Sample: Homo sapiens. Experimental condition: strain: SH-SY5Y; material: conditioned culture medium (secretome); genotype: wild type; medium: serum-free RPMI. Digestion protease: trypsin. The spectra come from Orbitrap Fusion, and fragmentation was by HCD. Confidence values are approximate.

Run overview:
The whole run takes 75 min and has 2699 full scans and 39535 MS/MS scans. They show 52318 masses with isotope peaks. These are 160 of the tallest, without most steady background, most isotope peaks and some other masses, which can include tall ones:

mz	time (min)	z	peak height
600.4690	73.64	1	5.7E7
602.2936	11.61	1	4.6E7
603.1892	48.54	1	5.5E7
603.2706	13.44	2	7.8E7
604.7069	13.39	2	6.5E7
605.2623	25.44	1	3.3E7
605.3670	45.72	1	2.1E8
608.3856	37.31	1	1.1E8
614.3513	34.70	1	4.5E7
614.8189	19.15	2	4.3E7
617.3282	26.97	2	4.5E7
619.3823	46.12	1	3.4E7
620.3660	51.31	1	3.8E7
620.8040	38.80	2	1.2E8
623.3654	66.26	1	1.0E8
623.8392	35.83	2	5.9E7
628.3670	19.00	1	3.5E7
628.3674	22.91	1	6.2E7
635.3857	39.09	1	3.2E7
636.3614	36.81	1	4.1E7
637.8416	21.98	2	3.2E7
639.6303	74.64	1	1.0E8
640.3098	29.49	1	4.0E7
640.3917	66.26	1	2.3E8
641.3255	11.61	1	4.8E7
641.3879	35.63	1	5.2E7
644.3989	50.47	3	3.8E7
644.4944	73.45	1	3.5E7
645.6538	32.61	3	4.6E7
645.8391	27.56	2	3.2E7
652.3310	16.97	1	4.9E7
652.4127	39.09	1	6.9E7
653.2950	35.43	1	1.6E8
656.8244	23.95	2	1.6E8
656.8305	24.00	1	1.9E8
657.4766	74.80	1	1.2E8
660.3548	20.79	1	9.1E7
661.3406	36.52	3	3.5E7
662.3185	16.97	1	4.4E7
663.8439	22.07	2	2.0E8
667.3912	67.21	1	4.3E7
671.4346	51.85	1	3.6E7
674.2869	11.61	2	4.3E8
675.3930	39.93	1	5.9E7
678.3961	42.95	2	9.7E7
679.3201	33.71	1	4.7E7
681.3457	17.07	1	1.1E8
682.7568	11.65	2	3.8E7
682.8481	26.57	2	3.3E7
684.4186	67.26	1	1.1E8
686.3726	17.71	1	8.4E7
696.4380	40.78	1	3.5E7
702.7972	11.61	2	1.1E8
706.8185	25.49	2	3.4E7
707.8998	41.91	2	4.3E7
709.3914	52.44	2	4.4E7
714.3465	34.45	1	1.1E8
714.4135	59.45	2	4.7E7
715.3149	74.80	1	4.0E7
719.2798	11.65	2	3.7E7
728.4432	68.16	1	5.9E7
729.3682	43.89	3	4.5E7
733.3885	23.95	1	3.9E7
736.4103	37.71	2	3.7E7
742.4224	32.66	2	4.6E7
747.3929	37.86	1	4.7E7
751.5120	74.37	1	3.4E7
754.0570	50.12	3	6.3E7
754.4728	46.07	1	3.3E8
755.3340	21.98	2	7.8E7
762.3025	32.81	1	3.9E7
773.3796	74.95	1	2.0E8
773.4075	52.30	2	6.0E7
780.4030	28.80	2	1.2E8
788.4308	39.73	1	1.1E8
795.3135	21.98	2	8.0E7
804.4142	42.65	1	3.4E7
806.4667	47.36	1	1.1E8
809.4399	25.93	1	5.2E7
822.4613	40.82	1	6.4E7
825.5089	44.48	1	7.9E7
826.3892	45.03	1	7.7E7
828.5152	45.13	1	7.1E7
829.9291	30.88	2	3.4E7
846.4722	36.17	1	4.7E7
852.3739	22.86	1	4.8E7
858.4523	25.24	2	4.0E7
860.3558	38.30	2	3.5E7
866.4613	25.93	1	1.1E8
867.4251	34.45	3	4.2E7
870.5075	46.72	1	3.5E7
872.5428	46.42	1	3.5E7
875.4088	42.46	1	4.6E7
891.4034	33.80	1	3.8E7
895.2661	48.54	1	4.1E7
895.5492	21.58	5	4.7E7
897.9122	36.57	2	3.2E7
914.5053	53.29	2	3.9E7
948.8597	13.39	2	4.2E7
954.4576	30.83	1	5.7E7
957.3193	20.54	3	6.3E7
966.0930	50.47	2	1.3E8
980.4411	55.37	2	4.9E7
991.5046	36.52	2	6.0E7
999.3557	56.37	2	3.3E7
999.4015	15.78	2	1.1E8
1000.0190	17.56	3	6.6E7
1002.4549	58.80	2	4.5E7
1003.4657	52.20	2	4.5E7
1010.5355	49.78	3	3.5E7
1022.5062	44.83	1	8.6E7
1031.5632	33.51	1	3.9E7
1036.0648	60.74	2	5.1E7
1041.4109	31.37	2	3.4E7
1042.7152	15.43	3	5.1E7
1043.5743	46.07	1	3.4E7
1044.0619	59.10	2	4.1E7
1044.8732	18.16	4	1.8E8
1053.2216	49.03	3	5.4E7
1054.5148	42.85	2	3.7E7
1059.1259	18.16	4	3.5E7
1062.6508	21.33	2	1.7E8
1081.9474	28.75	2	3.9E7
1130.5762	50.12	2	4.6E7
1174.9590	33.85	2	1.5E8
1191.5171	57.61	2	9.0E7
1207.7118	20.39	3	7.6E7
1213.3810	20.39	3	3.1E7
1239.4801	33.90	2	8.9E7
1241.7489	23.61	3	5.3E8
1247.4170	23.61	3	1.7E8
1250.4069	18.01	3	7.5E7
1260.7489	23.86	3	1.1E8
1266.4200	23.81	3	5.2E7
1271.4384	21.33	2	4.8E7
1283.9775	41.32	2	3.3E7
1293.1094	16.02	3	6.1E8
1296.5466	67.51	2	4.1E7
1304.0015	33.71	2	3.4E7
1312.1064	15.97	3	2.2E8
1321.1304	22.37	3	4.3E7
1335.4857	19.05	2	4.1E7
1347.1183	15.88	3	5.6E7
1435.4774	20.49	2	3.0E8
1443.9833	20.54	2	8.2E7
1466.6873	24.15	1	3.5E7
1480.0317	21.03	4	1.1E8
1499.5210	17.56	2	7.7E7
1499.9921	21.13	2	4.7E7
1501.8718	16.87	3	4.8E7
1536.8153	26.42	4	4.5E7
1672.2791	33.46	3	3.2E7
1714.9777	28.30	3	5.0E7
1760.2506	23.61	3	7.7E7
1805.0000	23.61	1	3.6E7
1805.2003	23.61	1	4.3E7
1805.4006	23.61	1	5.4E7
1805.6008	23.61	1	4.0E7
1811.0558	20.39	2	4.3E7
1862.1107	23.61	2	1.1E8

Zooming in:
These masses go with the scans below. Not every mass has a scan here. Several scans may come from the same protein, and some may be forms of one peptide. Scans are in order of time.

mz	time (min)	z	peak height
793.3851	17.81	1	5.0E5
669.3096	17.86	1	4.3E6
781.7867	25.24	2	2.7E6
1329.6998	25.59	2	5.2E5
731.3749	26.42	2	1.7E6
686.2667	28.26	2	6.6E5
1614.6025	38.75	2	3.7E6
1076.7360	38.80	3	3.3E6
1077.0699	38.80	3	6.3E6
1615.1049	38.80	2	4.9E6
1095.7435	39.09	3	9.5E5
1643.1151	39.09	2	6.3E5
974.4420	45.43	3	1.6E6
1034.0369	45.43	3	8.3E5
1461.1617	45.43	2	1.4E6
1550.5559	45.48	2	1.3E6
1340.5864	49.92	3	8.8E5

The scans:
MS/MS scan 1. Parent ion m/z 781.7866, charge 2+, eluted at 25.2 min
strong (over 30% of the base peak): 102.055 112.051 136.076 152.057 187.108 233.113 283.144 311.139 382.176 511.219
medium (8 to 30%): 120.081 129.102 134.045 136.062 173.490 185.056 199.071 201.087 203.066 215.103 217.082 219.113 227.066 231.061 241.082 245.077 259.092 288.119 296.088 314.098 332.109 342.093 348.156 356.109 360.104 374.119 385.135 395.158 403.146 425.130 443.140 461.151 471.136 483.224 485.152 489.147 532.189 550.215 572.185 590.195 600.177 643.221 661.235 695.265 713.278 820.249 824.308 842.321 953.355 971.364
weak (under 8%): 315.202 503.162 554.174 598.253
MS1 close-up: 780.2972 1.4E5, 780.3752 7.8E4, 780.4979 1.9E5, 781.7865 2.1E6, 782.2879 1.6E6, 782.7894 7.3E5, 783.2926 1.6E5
Assignment: YFAESDEEEDDVD - 99%
From: DNA topoisomerase 2-beta (TOP2B, Q02880)
Assignments:
102.055 imm E
120.081 imm F
134.045 y1
136.076 imm Y
215.103 y2-H2O
233.113 y2
283.144 a2
288.119 int AES
311.139 b2
314.098 int ESD-H2O
332.109 int ESD
342.093 int EDD-H2O
348.156 int FAE
356.109 int DEE-H2O
360.104 int EDD
374.119 int DEE
382.176 b3
403.146 int AESD
461.151 int ESDE
483.224 a4
489.147 int EEDD
503.162 int DEEE
511.219 b4
598.253 b5
695.265 b6-H2O
713.278 b6
824.308 b7-H2O
842.321 b7
953.355 b8-H2O
971.364 b8

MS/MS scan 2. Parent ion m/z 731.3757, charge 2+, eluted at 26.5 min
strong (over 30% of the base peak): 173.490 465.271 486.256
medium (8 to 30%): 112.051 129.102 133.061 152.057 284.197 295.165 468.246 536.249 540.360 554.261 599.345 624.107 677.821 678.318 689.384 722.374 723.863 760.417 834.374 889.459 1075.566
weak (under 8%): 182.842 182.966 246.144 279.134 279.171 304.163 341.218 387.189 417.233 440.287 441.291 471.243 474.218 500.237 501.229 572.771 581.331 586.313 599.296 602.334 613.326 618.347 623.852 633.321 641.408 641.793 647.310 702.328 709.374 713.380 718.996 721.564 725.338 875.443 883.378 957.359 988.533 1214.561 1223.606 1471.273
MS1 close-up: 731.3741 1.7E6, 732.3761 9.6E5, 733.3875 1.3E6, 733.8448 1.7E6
Assignment: [Acetyl]-SEKSVEAAAELSAK - 98%
From: Parathymosin (PTMS, P20962)
Assignments:
129.102 y1-H2O
387.189 b3
474.218 b4
486.256 y10-NH3 2+
602.334 y12 2+
618.347 y6
689.384 y7
702.328 b6
722.374 prec-H2O 2+
760.417 y8
889.459 y9
988.533 y10
1075.566 y11

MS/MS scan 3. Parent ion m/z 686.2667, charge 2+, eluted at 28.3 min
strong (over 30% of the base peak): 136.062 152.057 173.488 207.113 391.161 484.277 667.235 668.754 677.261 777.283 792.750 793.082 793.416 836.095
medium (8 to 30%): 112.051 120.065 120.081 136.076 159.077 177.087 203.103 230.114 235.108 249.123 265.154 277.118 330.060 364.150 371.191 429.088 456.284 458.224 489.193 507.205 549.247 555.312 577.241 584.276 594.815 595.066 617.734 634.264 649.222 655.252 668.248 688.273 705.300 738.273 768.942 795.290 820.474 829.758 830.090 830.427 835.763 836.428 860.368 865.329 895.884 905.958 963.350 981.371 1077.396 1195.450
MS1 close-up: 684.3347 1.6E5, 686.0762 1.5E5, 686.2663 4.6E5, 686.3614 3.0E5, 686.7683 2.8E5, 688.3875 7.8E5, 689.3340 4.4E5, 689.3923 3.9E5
Assignment: FENWGAC[Carbamidomethyl]DGGTGT - 99%
From: Midkine (MDK, P21741)
Assignments:
120.065 y1
120.081 imm F
159.077 y2-H2O
177.087 y2
249.123 a2
277.118 b2
391.161 b3
489.193 y6-H2O
507.205 y6
549.247 a4
577.241 b4
634.264 b5
649.222 y7-H2O
667.235 y7
677.261 prec-H2O 2+
688.273 b6-NH3
705.300 b6
738.273 y8
777.283 y9-H2O
795.290 y9
865.329 b7
981.371 y10
1195.450 b11

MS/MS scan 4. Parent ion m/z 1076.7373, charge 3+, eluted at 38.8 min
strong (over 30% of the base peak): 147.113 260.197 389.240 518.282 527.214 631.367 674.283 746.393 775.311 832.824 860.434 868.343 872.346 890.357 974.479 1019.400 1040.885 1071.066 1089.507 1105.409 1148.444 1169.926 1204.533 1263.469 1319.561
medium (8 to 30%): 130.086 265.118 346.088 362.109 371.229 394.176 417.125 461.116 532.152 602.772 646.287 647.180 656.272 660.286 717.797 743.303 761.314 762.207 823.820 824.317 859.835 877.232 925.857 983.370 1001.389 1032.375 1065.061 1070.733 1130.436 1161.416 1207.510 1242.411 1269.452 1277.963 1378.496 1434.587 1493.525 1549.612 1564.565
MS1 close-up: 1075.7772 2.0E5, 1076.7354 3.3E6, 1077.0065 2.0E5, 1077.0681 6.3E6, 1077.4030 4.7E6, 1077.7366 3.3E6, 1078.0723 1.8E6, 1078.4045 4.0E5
Assignment: YTFDFSEEEDDDADDDDDDNNDLEELK - 99%
From: DNA topoisomerase 2-beta (TOP2B, Q02880)
Assignments:
130.086 y1-NH3
147.113 y1
260.197 y2
265.118 b2
346.088 int DDD
371.229 y3-H2O
389.240 y3
394.176 b3-H2O
417.125 int DDDA
461.116 int DDDD
518.282 y4
527.214 b4
602.772 y10 2+
631.367 y5
646.287 a5
656.272 b5-H2O
660.286 y11 2+
674.283 b5
717.797 y12 2+
743.303 b6-H2O
746.393 y6
761.314 b6
775.311 y13 2+
823.820 y14-H2O 2+
824.317 y14-NH3 2+
832.824 y14 2+
859.835 y15-NH3 2+
860.434 y7
868.343 y15 2+
872.346 b7-H2O
890.357 b7
925.857 y16 2+
974.479 y8
983.370 y17 2+
1001.389 b8-H2O
1019.400 b8
1032.375 y18-NH3 2+
1040.885 y18 2+
1070.733 prec-H2O 3+
1071.066 prec-NH3 3+
1089.507 y9
1105.409 y19 2+
1130.436 b9-H2O
1148.444 b9
1161.416 y20-NH3 2+
1169.926 y20 2+
1204.533 y10
1263.469 b10
1269.452 y22-NH3 2+
1277.963 y22 2+
1319.561 y11
1378.496 b11
1434.587 y12
1493.525 b12
1549.612 y13
1564.565 b13

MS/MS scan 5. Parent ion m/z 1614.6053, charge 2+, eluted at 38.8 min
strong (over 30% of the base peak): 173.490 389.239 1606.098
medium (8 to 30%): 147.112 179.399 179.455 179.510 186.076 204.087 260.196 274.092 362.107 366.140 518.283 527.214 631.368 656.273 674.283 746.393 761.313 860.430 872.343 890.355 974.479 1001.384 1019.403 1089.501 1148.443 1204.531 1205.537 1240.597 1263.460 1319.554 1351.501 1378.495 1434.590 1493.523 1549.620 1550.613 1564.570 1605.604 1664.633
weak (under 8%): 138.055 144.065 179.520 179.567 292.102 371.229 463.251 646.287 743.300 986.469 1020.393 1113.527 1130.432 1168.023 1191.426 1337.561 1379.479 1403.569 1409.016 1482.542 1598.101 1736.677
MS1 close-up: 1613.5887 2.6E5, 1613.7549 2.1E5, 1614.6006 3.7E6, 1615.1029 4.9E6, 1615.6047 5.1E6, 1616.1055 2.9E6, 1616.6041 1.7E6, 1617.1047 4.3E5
The same neutral mass as scan 4, in a different charge state and at about the same time. The peaks in common include that scan's y6, y7, y8, y9, y10, y11, y12 and y13.
Assignment: YTFDFSEEEDDDADDDDDDNNDLEELK - 99%
From: DNA topoisomerase 2-beta (TOP2B, Q02880)
Assignments:
147.112 y1
260.196 y2
371.229 y3-H2O
389.239 y3
518.283 y4
527.214 b4
631.368 y5
646.287 a5
656.273 b5-H2O
674.283 b5
743.300 b6-H2O
746.393 y6
761.313 b6
860.430 y7
872.343 b7-H2O
890.355 b7
974.479 y8
1001.384 b8-H2O
1019.403 b8
1089.501 y9
1130.432 b9-H2O
1148.443 b9
1204.531 y10
1205.537 y10 isotope
1263.460 b10
1319.554 y11
1351.501 y23 2+
1378.495 b11
1409.016 y24 2+
1434.590 y12
1482.542 y25 2+
1493.523 b12
1549.620 y13
1550.613 y13 isotope
1564.570 b13
1605.604 prec-H2O 2+
1606.098 prec-NH3 2+
1664.633 y14

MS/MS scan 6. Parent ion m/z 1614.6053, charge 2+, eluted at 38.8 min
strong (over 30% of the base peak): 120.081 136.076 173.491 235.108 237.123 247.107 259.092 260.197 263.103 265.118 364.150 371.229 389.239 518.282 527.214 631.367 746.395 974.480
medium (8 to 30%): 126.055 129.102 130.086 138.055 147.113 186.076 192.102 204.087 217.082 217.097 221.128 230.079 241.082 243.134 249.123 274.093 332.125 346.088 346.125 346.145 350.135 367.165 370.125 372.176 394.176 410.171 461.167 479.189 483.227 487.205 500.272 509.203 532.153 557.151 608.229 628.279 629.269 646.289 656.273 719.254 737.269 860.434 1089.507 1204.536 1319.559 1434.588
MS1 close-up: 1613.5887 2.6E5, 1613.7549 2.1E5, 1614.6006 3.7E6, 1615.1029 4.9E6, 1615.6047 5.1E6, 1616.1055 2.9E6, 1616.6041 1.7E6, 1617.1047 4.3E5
Same precursor as scan 5 and at about the same time. The peaks in common include scan 5's y5, y6, y7, y8, y9, y10, y11 and y12.
Assignment: YTFDFSEEEDDDADDDDDDNNDLEELK - 99%
From: DNA topoisomerase 2-beta (TOP2B, Q02880)
Assignments:
120.081 imm F
129.102 y1-H2O
130.086 y1-NH3
136.076 imm Y
147.113 y1
217.082 int SE
217.097 int FS-H2O
221.128 int TF-CO
230.079 int DN
235.108 int FS
237.123 a2
241.082 int EE-H2O
243.134 int LE
247.107 b2-H2O
249.123 int TF
259.092 int EE
260.197 y2
263.103 int FD
265.118 b2
332.125 int DFS-H2O
346.088 int DDD
346.125 int SEE
350.135 int DFS
364.150 int TFD
371.229 y3-H2O
372.176 int LEE
389.239 y3
394.176 b3-H2O
410.171 int FDF
487.205 int DLEE
500.272 y4-H2O
509.203 b4-H2O
518.282 y4
527.214 b4
631.367 y5
656.273 b5-H2O
746.395 y6
860.434 y7
974.480 y8
1089.507 y9
1204.536 y10
1319.559 y11
1434.588 y12

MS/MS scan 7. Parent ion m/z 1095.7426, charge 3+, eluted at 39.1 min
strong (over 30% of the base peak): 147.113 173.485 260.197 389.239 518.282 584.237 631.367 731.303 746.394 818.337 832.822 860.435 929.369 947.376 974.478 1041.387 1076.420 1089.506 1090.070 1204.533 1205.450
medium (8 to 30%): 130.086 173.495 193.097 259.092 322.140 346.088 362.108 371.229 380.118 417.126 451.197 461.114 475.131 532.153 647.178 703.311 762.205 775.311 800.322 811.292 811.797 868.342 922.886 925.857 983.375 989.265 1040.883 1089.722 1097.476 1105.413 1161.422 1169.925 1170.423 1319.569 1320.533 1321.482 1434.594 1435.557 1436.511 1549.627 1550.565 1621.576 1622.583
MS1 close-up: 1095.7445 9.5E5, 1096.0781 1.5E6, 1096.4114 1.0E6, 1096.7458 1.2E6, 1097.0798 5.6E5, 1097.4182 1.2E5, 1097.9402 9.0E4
Against scan 5, this peptide measures about 57.01 Da heavier. Recurring here: scan 5's y6, y7, y8, y9, y10, y11, y12 and y13. Moved by the same mass: scan 5's b4 to 584.237, b5 to 731.303, b6 to 818.337, b7 to 947.376, b8 to 1076.420.
Assignment: [Carbamidomethyl]-YTFDFSEEEDDDADDDDDDNNDLEELK - 65%
From: DNA topoisomerase 2-beta (TOP2B, Q02880), if the peptide is right
Assignments:
130.086 y1-NH3
147.113 y1
193.097 a1
259.092 int EE
260.197 y2
322.140 b2
346.088 int DDD
371.229 y3-H2O
389.239 y3
417.126 int DDDA
451.197 b3-H2O
461.114 int DDDD
475.131 int EDDD
518.282 y4
584.237 b4
631.367 y5
703.311 a5
731.303 b5
746.394 y6
775.311 y13 2+
800.322 b6-H2O
818.337 b6
832.822 y14 2+
860.435 y7
868.342 y15 2+
925.857 y16 2+
929.369 b7-H2O
947.376 b7
974.478 y8
983.375 y17 2+
1040.883 y18 2+
1041.387 y18 2+ isotope
1076.420 b8
1089.506 y9
1090.070 prec-NH3 3+
1105.413 y19 2+
1161.422 y20-NH3 2+
1169.925 y20 2+
1170.423 y20 2+ isotope
1204.533 y10
1319.569 y11
1434.594 y12
1549.627 y13
1621.576 b13
1622.583 b13 isotope

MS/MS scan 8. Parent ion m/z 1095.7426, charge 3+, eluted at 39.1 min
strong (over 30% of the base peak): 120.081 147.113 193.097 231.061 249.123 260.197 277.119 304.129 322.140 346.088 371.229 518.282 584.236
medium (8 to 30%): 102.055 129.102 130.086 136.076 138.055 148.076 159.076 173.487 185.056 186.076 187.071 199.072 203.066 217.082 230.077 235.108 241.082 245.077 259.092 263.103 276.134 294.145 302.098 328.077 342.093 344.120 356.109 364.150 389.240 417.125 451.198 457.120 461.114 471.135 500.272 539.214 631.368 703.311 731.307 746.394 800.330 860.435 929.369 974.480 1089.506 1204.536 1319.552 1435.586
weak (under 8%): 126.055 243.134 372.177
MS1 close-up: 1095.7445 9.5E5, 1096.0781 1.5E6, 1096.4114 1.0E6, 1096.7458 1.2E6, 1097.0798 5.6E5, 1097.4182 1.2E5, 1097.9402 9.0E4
Relative to scan 5, the neutral mass is about 57.01 Da heavier. Recurring here: scan 5's y4, y5, y6, y7, y8, y9, y10 and y11. Shifted by that mass: that scan's b4 to 584.236, b5 to 731.307.
Assignment: [Carbamidomethyl]-YTFDFSEEEDDDADDDDDDNNDLEELK - 75%
From: DNA topoisomerase 2-beta (TOP2B, Q02880), if the peptide is right
Assignments:
102.055 imm E
120.081 imm F
129.102 y1-H2O
130.086 y1-NH3
136.076 imm Y
147.113 y1
159.076 int DA-CO
187.071 int DA
193.097 a1
199.072 int SE-H2O
203.066 int DD-CO
217.082 int SE
230.077 int DN
231.061 int DD
235.108 int FS
241.082 int EE-H2O
243.134 int LE
245.077 int ED
249.123 int TF
259.092 int EE
260.197 y2
263.103 int FD
294.145 a2
302.098 int DDA
304.129 b2-H2O
322.140 b2
344.120 int DNN
346.088 int DDD
364.150 int TFD
371.229 y3-H2O
372.177 int LEE
389.240 y3
417.125 int DDDA
451.198 b3-H2O
461.114 int DDDD
500.272 y4-H2O
518.282 y4
584.236 b4
631.368 y5
703.311 a5
731.307 b5
746.394 y6
800.330 b6-H2O
860.435 y7
929.369 b7-H2O
974.480 y8
1089.506 y9
1204.536 y10
1319.552 y11

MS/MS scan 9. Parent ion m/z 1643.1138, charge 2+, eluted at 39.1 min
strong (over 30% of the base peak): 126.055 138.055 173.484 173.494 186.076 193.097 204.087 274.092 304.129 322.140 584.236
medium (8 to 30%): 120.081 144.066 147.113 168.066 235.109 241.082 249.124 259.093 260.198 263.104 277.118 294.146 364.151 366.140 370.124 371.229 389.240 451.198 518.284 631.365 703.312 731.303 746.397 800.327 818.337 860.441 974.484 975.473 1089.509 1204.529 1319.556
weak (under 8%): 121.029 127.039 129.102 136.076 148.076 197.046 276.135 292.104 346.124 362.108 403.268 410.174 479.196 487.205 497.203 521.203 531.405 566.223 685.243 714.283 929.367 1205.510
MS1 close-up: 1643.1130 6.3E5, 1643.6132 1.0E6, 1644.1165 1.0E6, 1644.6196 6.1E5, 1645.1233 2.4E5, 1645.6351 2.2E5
Against scan 5, this peptide measures about 57.02 Da heavier. The peaks in common include that scan's y4, y5, y6, y7, y8, y9, y10 and y11. Moved by the same mass: scan 5's b4 to 584.236, b5 to 731.303, b6 to 818.337.
Assignment: [Carbamidomethyl]-YTFDFSEEEDDDADDDDDDNNDLEELK - 70%
From: DNA topoisomerase 2-beta (TOP2B, Q02880), if the peptide is right
Assignments:
120.081 imm F
129.102 y1-H2O
136.076 imm Y
147.113 y1
193.097 a1
235.109 int FS
241.082 int EE-H2O
249.124 int TF
259.093 int EE
260.198 y2
263.104 int FD
294.146 a2
304.129 b2-H2O
322.140 b2
346.124 int SEE
364.151 int TFD
371.229 y3-H2O
389.240 y3
410.174 int FDF
451.198 b3-H2O
487.205 int DLEE
497.203 int FDFS
518.284 y4
566.223 b4-H2O
584.236 b4
631.365 y5
703.312 a5
731.303 b5
746.397 y6
800.327 b6-H2O
818.337 b6
860.441 y7
929.367 b7-H2O
974.484 y8
1089.509 y9
1204.529 y10
1319.556 y11

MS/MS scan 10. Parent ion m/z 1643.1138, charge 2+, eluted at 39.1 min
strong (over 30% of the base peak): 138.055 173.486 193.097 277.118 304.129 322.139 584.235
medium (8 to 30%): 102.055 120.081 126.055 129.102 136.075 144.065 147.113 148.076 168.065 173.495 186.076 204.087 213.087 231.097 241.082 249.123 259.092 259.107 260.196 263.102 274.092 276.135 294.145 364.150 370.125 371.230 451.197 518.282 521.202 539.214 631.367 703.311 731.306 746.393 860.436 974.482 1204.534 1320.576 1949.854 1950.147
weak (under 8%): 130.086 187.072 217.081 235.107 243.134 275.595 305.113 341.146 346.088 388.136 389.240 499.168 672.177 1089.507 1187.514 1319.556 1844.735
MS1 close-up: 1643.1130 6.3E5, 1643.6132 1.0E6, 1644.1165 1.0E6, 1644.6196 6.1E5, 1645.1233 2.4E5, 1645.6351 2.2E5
Relative to scan 5, this peptide measures about 57.02 Da heavier. Recurring here: scan 5's y4, y5, y6, y7, y8, y9, y10 and y11. Shifted by that mass: scan 5's b4 to 584.235, b5 to 731.306.
Assignment: [Carbamidomethyl]-YTFDFSEEEDDDADDDDDDNNDLEELK - 75%
From: DNA topoisomerase 2-beta (TOP2B, Q02880), if the peptide is right
Assignments:
102.055 imm E
120.081 imm F
129.102 y1-H2O
130.086 y1-NH3
136.075 imm Y
147.113 y1
187.072 int DA
193.097 a1
217.081 int SE
231.097 int EE-CO
235.107 int FS
241.082 int EE-H2O
243.134 int LE
249.123 int TF
259.092 int EE
260.196 y2
263.102 int FD
294.145 a2
304.129 b2-H2O
322.139 b2
346.088 int DDD
364.150 int TFD
370.125 int EEE-H2O
371.230 y3-H2O
388.136 int EEE
389.240 y3
451.197 b3-H2O
518.282 y4
584.235 b4
631.367 y5
703.311 a5
731.306 b5
746.393 y6
860.436 y7
974.482 y8
1089.507 y9
1187.514 y10-NH3
1204.534 y10
1319.556 y11

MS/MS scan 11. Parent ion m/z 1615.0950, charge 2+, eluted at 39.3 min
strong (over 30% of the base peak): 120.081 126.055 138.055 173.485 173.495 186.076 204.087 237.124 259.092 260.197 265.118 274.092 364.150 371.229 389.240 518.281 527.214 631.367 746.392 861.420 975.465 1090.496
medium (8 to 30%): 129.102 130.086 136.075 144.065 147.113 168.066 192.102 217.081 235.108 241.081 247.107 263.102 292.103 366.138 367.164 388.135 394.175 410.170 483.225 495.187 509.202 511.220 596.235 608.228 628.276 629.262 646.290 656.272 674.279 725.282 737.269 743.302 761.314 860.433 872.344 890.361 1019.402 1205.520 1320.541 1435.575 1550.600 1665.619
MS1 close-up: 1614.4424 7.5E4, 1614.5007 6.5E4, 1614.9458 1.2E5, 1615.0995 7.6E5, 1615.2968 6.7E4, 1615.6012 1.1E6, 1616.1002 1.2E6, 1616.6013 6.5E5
Against scan 5, the neutral mass is about 0.98 Da heavier. Shared peaks include that scan's b7, b8, y1, y2, y3, y4, y5 and y6. Moved by the same mass: scan 5's y7 to 861.420, y8 to 975.465, y9 to 1090.496, y10 to 1205.520, y11 to 1320.541.
Assignment: YTFDFSEEEDDDADDDDDDNN[Deamidated]DLEELK - 70%; YTFDFSEEEDDDADDDDDDN[Deamidated]NDLEELK - 30%
Too few site-determining ions to place the modification firmly.
From: DNA topoisomerase 2-beta (TOP2B, Q02880)
Assignments (best match):
120.081 imm F
129.102 y1-H2O
130.086 y1-NH3
136.075 imm Y
147.113 y1
217.081 int SE
235.108 int FS
237.124 a2
241.081 int EE-H2O
247.107 b2-H2O
259.092 int EE
260.197 y2
263.102 int FD
265.118 b2
364.150 int TFD
371.229 y3-H2O
388.135 int EEE
389.240 y3
394.175 b3-H2O
410.170 int FDF
509.202 b4-H2O
511.220 int TFDF
518.281 y4
527.214 b4
631.367 y5
646.290 a5
656.272 b5-H2O
674.279 b5
743.302 b6-H2O
746.392 y6
761.314 b6
861.420 y7
872.344 b7-H2O
890.361 b7
975.465 y8
1019.402 b8
1090.496 y9
1205.520 y10
1320.541 y11
1435.575 y12
1550.600 y13
1665.619 y14

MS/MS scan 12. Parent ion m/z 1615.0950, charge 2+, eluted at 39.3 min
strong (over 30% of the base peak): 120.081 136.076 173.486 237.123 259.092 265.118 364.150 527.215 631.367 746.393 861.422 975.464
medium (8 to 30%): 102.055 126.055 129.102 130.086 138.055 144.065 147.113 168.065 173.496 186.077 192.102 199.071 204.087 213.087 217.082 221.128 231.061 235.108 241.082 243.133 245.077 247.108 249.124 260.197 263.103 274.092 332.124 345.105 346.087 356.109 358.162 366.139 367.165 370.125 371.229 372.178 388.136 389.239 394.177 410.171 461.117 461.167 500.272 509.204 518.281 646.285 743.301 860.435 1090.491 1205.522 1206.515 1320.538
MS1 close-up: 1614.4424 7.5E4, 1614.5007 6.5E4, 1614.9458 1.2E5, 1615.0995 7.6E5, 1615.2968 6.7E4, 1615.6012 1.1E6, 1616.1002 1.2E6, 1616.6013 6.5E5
Against scan 5, the neutral mass is about 0.98 Da heavier. Shared peaks include scan 5's b4, y1, y2, y3, y4, y5, y6 and y7. Shifted by that mass: that scan's y8 to 975.464, y9 to 1090.491, y10 to 1205.522, y11 to 1320.538.
Assignment: YTFDFSEEEDDDADDDDDDN[Deamidated]NDLEELK - 50%; YTFDFSEEEDDDADDDDDDNN[Deamidated]DLEELK - 50%
Too few site-determining ions to place the modification firmly.
From: DNA topoisomerase 2-beta (TOP2B, Q02880)
Assignments (best match):
102.055 imm E
120.081 imm F
129.102 y1-H2O
130.086 y1-NH3
136.076 imm Y
147.113 y1
199.071 int SE-H2O
217.082 int SE
221.128 int TF-CO
231.061 int DD
235.108 int FS
237.123 a2
241.082 int EE-H2O
243.133 int LE
245.077 int ED
247.108 b2-H2O
249.124 int TF
259.092 int EE
260.197 y2
263.103 int FD
265.118 b2
345.105 int DN[Deamidated]N
346.087 int DDD
358.162 int DLE
364.150 int TFD
370.125 int EEE-H2O
371.229 y3-H2O
372.178 int LEE
388.136 int EEE
389.239 y3
394.177 b3-H2O
410.171 int FDF
461.117 int DDDD
500.272 y4-H2O
509.204 b4-H2O
518.281 y4
527.215 b4
631.367 y5
743.301 b6-H2O
746.393 y6
860.435 y7
975.464 y8
1090.491 y9
1205.522 y10
1206.515 y10 isotope
1320.538 y11

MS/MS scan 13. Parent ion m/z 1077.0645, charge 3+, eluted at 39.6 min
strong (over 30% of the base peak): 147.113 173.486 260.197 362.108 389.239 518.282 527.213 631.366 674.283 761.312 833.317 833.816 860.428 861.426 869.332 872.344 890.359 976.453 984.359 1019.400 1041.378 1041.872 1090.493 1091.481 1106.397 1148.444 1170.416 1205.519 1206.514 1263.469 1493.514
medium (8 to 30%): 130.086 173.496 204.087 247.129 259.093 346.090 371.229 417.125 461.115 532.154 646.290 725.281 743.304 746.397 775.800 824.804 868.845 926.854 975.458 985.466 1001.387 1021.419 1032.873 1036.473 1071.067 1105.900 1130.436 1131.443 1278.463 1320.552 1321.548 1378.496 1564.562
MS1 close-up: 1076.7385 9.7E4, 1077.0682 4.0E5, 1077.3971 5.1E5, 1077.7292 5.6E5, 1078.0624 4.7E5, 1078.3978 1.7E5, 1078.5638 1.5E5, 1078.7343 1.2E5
Compared with scan 5, the neutral mass is about 0.98 Da heavier. The peaks in common include scan 5's b12, b13, y1, y2, y3, y4, y5 and y6. Moved by the same mass: scan 5's y7 to 861.426, y8 to 975.458, y9 to 1090.493, y10 to 1205.519, y11 to 1320.552.
Assignment: YTFDFSEEEDDDADDDDDDNN[Deamidated]DLEELK - 50%; YTFDFSEEEDDDADDDDDDN[Deamidated]NDLEELK - 50%
Too few site-determining ions to place the modification firmly.
From: DNA topoisomerase 2-beta (TOP2B, Q02880)
Assignments (best match):
130.086 y1-NH3
147.113 y1
259.093 int EE
260.197 y2
346.090 int DDD
371.229 y3-H2O
389.239 y3
417.125 int DDDA
461.115 int DDDD
518.282 y4
527.213 b4
631.366 y5
646.290 a5
674.283 b5
743.304 b6-H2O
746.397 y6
761.312 b6
775.800 y13 2+
824.804 y14-NH3 2+
833.317 y14 2+
833.816 y14 2+ isotope
861.426 y7
872.344 b7-H2O
890.359 b7
975.458 y8
1001.387 b8-H2O
1019.400 b8
1041.378 y18 2+
1041.872 y18 2+ isotope
1071.067 prec-H2O 3+
1090.493 y9
1105.900 y19 2+
1130.436 b9-H2O
1131.443 b9-H2O isotope
1148.444 b9
1170.416 y20 2+
1205.519 y10
1206.514 y10 isotope
1263.469 b10
1278.463 y22 2+
1320.552 y11
1321.548 y11 isotope
1378.496 b11
1493.514 b12
1564.562 b13

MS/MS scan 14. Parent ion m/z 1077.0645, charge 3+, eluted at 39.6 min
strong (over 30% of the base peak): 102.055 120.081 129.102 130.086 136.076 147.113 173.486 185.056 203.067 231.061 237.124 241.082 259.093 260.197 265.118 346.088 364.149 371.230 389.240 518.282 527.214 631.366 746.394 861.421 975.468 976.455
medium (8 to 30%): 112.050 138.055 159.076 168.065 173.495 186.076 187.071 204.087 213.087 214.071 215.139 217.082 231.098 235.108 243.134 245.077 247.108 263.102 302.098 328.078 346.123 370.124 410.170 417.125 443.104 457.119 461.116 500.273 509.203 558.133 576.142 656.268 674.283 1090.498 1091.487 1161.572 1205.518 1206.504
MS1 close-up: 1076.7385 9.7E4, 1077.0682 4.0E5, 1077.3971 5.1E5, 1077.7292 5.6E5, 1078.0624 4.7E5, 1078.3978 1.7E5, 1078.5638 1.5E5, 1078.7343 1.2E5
Against scan 5, this peptide measures about 0.98 Da heavier. Shared peaks include scan 5's b4, b5, y1, y2, y3, y4, y5 and y6. Shifted by that mass: scan 5's y7 to 861.421, y8 to 975.468, y9 to 1090.498, y10 to 1205.518.
Assignment: YTFDFSEEEDDDADDDDDDNN[Deamidated]DLEELK - 95%
From: DNA topoisomerase 2-beta (TOP2B, Q02880)
Assignments:
102.055 imm E
120.081 imm F
129.102 y1-H2O
130.086 y1-NH3
136.076 imm Y
147.113 y1
159.076 int DA-CO
187.071 int DA
203.067 int DD-CO
215.139 int LE-CO
217.082 int SE
231.061 int DD
231.098 int EE-CO
235.108 int FS
237.124 a2
241.082 int EE-H2O
243.134 int LE
245.077 int ED
247.108 b2-H2O
259.093 int EE
260.197 y2
263.102 int FD
265.118 b2
302.098 int DDA
346.088 int DDD
346.123 int SEE
364.149 int TFD
371.230 y3-H2O
389.240 y3
410.170 int FDF
417.125 int DDDA
461.116 int DDDD
500.273 y4-H2O
509.203 b4-H2O
518.282 y4
527.214 b4
631.366 y5
656.268 b5-H2O
674.283 b5
746.394 y6
861.421 y7
975.468 y8
1090.498 y9
1205.518 y10

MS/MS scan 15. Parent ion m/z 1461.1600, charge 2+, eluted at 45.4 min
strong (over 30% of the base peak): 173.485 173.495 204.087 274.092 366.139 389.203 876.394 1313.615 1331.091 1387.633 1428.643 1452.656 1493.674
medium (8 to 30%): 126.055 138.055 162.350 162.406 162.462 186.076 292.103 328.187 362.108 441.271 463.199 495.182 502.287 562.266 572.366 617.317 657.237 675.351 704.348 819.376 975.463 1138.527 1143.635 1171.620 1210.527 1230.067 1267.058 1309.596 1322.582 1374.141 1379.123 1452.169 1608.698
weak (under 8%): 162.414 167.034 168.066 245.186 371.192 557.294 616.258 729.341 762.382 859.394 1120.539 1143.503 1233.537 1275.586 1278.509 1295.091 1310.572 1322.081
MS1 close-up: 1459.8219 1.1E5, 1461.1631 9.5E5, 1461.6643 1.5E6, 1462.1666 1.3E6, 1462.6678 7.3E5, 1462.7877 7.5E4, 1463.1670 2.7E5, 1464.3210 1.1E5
Assignment: FWEVISDEHGIDPSGNYVGDSDLQLE - 99%
From: Tubulin beta-3 chain (TUBB3, Q13509)
Assignments:
371.192 y3-H2O
389.203 y3
463.199 b3
502.287 y4
562.266 b4
617.317 y5
675.351 b5
704.348 y6
762.382 b6
819.376 y7
859.394 b7-H2O
876.394 y8
975.463 y9
1138.527 y10
1143.503 b9
1210.527 b22 2+
1230.067 y23 2+
1267.058 b23 2+
1309.596 y12
1313.615 b11
1322.081 b24-H2O 2+
1322.582 b24-NH3 2+
1331.091 b24 2+
1379.123 b25-NH3 2+
1387.633 b25 2+
1428.643 b12
1452.656 prec-NH3 2+
1493.674 y14
1608.698 y15

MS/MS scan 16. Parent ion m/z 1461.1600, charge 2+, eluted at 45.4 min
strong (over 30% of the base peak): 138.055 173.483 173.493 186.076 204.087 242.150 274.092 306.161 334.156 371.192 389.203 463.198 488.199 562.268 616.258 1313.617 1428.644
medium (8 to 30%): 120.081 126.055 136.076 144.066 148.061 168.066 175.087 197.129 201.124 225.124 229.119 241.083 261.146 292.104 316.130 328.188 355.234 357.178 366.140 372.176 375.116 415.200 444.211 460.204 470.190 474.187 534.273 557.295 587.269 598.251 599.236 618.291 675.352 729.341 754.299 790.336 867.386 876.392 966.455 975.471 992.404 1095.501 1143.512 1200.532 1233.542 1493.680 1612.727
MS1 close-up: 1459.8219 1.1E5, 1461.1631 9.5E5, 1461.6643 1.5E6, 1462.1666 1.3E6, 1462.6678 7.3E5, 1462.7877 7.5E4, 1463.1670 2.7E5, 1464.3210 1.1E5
Same precursor as scan 15 and at about the same time. Recurring here: that scan's b5, b9, b11, b12, y3, y8, y9 and y14.
Assignment: FWEVISDEHGIDPSGNYVGDSDLQLE - 99%
From: Tubulin beta-3 chain (TUBB3, Q13509)
Assignments:
120.081 imm F
136.076 imm Y
148.061 y1
201.124 int IS
229.119 int EV
242.150 int LQ
261.146 y2
306.161 a2
316.130 int WE
334.156 b2
355.234 int LQL
357.178 int DLQ
371.192 y3-H2O
372.176 y3-NH3
375.116 int GDSD
389.203 y3
415.200 int WEV
444.211 int SDLQ
463.198 b3
534.273 a4
562.268 b4
618.291 int PSGNYV
675.352 b5
876.392 y8
975.471 y9
1143.512 b9
1200.532 b10
1313.617 b11
1428.644 b12
1493.680 y14
1612.727 b14

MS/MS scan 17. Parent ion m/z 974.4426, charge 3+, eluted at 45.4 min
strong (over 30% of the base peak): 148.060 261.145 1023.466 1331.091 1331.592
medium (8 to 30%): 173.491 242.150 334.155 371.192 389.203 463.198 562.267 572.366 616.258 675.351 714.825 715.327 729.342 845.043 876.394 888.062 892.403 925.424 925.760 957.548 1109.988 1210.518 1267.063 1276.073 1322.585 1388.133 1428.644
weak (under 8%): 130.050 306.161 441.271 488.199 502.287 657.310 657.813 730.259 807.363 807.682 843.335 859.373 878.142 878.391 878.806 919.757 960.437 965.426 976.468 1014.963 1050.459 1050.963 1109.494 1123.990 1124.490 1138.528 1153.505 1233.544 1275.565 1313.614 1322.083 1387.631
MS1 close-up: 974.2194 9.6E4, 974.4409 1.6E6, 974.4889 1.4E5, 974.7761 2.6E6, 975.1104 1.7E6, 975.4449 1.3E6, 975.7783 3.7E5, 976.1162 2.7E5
The same neutral mass as scan 15, in a different charge state and at about the same time. Recurring here: that scan's b22 2+, b23 2+, b24 2+, b25 2+, y3, y4, y8 and y10.
Assignment: FWEVISDEHGIDPSGNYVGDSDLQLE - 99%
From: Tubulin beta-3 chain (TUBB3, Q13509)
Assignments:
130.050 y1-H2O
148.060 y1
242.150 int LQ
261.145 y2
306.161 a2
334.155 b2
371.192 y3-H2O
389.203 y3
463.198 b3
502.287 y4
562.267 b4
657.310 b11 2+
657.813 b11 2+ isotope
675.351 b5
714.825 b12 2+
715.327 b12 2+ isotope
859.373 y8-NH3
876.394 y8
892.403 b16 2+
925.424 y25 3+
925.760 y25 3+ isotope
965.426 b17-NH3 2+
1023.466 b18 2+
1109.494 b20 2+
1109.988 b20 2+ isotope
1123.990 y21 2+
1124.490 y21 2+ isotope
1138.528 y10
1210.518 b22 2+
1267.063 b23 2+
1313.614 b11
1322.083 b24-H2O 2+
1322.585 b24-NH3 2+
1331.091 b24 2+
1331.592 b24 2+ isotope
1387.631 b25 2+
1388.133 b25 2+ isotope
1428.644 b12

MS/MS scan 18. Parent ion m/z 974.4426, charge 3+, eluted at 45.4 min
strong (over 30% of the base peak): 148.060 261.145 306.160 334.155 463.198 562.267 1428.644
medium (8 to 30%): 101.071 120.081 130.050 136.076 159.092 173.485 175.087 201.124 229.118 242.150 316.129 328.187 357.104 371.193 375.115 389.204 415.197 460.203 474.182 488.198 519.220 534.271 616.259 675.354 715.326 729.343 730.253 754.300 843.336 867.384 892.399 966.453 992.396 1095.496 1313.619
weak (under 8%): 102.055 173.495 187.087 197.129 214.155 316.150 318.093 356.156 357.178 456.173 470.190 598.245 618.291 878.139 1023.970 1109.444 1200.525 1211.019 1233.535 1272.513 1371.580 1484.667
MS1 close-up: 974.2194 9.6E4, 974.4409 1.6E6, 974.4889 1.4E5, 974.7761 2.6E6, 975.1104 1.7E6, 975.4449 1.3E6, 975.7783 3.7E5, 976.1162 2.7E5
Same precursor as scan 17 and at about the same time. Recurring here: scan 17's b4, b5, b11, b12, b16 2+, y1, y2 and y3.
Assignment: FWEVISDEHGIDPSGNYVGDSDLQLE - 90%
From: Tubulin beta-3 chain (TUBB3, Q13509)
Assignments:
101.071 imm Q
102.055 imm E
120.081 imm F
130.050 y1-H2O
136.076 imm Y
148.060 y1
159.092 imm W
201.124 int IS
214.155 int LQ-CO
229.118 int EV
242.150 int LQ
261.145 y2
306.160 a2
316.129 int WE
316.150 int ISD
318.093 int DSD
334.155 b2
356.156 int PSGN
357.178 int DLQ
371.193 y3-H2O
375.115 int GDSD
389.204 y3
415.197 int WEV
463.198 b3
519.220 int PSGNY
534.271 a4
562.267 b4
618.291 int PSGNYV
675.354 b5
892.399 b16 2+
1200.525 b10
1313.619 b11
1428.644 b12

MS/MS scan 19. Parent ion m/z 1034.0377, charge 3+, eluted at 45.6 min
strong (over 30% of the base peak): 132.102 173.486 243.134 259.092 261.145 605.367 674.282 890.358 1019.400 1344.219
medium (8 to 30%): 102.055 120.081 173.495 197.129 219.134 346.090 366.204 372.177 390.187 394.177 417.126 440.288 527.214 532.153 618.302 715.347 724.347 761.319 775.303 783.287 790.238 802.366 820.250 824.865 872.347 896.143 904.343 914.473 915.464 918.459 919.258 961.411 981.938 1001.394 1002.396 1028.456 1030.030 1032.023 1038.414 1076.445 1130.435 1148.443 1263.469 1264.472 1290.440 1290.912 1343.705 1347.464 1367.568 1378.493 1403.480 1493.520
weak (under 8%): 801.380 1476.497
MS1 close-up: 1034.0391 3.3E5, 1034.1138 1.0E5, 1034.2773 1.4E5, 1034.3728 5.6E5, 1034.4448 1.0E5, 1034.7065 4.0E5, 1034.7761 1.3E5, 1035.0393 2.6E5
Against scan 4, this peptide measures about 128.10 Da lighter. Shared peaks include that scan's b5, b6, b7, b8, b9, b10, b11 and b12. Shifted by that mass: that scan's y2 to 132.102 (y1 here), y3 to 261.145 (y2 here), y4 to 390.187 (y3 here), y6 to 618.302 (y5 here), y9 to 961.411 (y8 here).
Assignment: YTFDFSEEEDDDADDDDDDNNDLEEL - 99%
From: DNA topoisomerase 2-beta (TOP2B, Q02880)
Assignments:
102.055 imm E
120.081 imm F
132.102 y1
243.134 y2-H2O
259.092 int EE
261.145 y2
346.090 int DDD
372.177 y3-H2O
390.187 y3
394.177 b3-H2O
417.126 int DDDA
527.214 b4
618.302 y5
674.282 b5
761.319 b6
872.347 b7-H2O
890.358 b7
961.411 y8
1001.394 b8-H2O
1002.396 b8-H2O isotope
1019.400 b8
1076.445 y9
1130.435 b9-H2O
1148.443 b9
1263.469 b10
1264.472 b10 isotope
1378.493 b11
1493.520 b12

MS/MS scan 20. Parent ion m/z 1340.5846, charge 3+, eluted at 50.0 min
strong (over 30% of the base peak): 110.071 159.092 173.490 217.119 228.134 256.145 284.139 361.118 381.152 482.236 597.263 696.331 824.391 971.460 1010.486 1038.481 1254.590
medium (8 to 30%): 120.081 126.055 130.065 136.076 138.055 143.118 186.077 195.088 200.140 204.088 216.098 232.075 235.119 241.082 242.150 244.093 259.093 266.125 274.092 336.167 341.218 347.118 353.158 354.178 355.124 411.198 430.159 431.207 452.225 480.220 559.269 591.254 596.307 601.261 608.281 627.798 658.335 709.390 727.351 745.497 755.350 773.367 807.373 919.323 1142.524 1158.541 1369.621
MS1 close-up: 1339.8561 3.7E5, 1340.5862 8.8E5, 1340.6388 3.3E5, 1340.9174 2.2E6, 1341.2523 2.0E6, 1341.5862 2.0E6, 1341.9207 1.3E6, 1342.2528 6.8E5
Assignment: LNIQSGLEDGDLYDGAWC[Carbamidomethyl]AEEQDADPWFQVDAGHPT - 90%
From: Probable carboxypeptidase X1 (CPXM1, Q96SM3)
Assignments:
110.071 imm H
120.081 imm F
136.076 imm Y
159.092 imm W
195.088 int GH
200.140 a2
216.098 int QS
217.119 y2
228.134 b2
232.075 int C[Carbamidomethyl]A
235.119 int HP
241.082 int EE-H2O
242.150 int IQ
244.093 int QD
256.145 int PW-CO
259.093 int EE
266.125 int AGH
284.139 int PW
336.167 y3-H2O
341.218 b3
347.118 int WC[Carbamidomethyl]
354.178 y3
361.118 int C[Carbamidomethyl]AE
381.152 int DAGH
411.198 y4
430.159 int QDAD
431.207 int PWF
482.236 y5
559.269 int PWFQ
596.307 b6-NH3
597.263 y6
627.798 y11 2+
658.335 int PWFQV
696.331 y7
709.390 b7-NH3
773.367 int PWFQVD
824.391 y8
971.460 y9
1010.486 b10-NH3
1142.524 b11
1254.590 y11
1369.621 y12

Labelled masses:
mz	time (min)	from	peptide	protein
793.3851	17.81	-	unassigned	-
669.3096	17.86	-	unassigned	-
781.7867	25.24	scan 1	YFAESDEEEDDVD	TOP2B
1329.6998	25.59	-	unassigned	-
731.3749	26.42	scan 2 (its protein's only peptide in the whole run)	[Acetyl]-SEKSVEAAAELSAK	PTMS (rests on one peptide)
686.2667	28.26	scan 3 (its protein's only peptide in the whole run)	FENWGAC[Carbamidomethyl]DGGTGT	MDK (rests on one peptide)
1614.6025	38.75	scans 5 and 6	YTFDFSEEEDDDADDDDDDNNDLEELK	TOP2B
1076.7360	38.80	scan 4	YTFDFSEEEDDDADDDDDDNNDLEELK	TOP2B
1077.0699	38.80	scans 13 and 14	YTFDFSEEEDDDADDDDDDNN[Deamidated]DLEELK	TOP2B
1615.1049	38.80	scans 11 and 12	YTFDFSEEEDDDADDDDDDNN[Deamidated]DLEELK (site uncertain)	TOP2B
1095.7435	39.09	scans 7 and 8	[Carbamidomethyl]-YTFDFSEEEDDDADDDDDDNNDLEELK (uncertain)	TOP2B, if the peptide is right
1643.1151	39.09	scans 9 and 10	[Carbamidomethyl]-YTFDFSEEEDDDADDDDDDNNDLEELK (uncertain)	TOP2B, if the peptide is right
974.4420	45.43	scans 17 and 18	FWEVISDEHGIDPSGNYVGDSDLQLE	TUBB3
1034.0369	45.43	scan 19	YTFDFSEEEDDDADDDDDDNNDLEEL	TOP2B
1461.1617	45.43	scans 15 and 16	FWEVISDEHGIDPSGNYVGDSDLQLE	TUBB3
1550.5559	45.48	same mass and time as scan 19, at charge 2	YTFDFSEEEDDDADDDDDDNNDLEEL	TOP2B
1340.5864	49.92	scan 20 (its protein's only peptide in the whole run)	LNIQSGLEDGDLYDGAWC[Carbamidomethyl]AEEQDADPWFQVDAGHPT	CPXM1 (rests on one peptide)

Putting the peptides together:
- Scans 1, 4, 5, 6, 11, 12, 13, 14 and 19: 3 peptides of DNA topoisomerase 2-beta (TOP2B, Q02880). These scans cover residues 1370-1396 and 1609-1621 of its 1626 residues. Scans 7, 8, 9 and 10 may belong here too.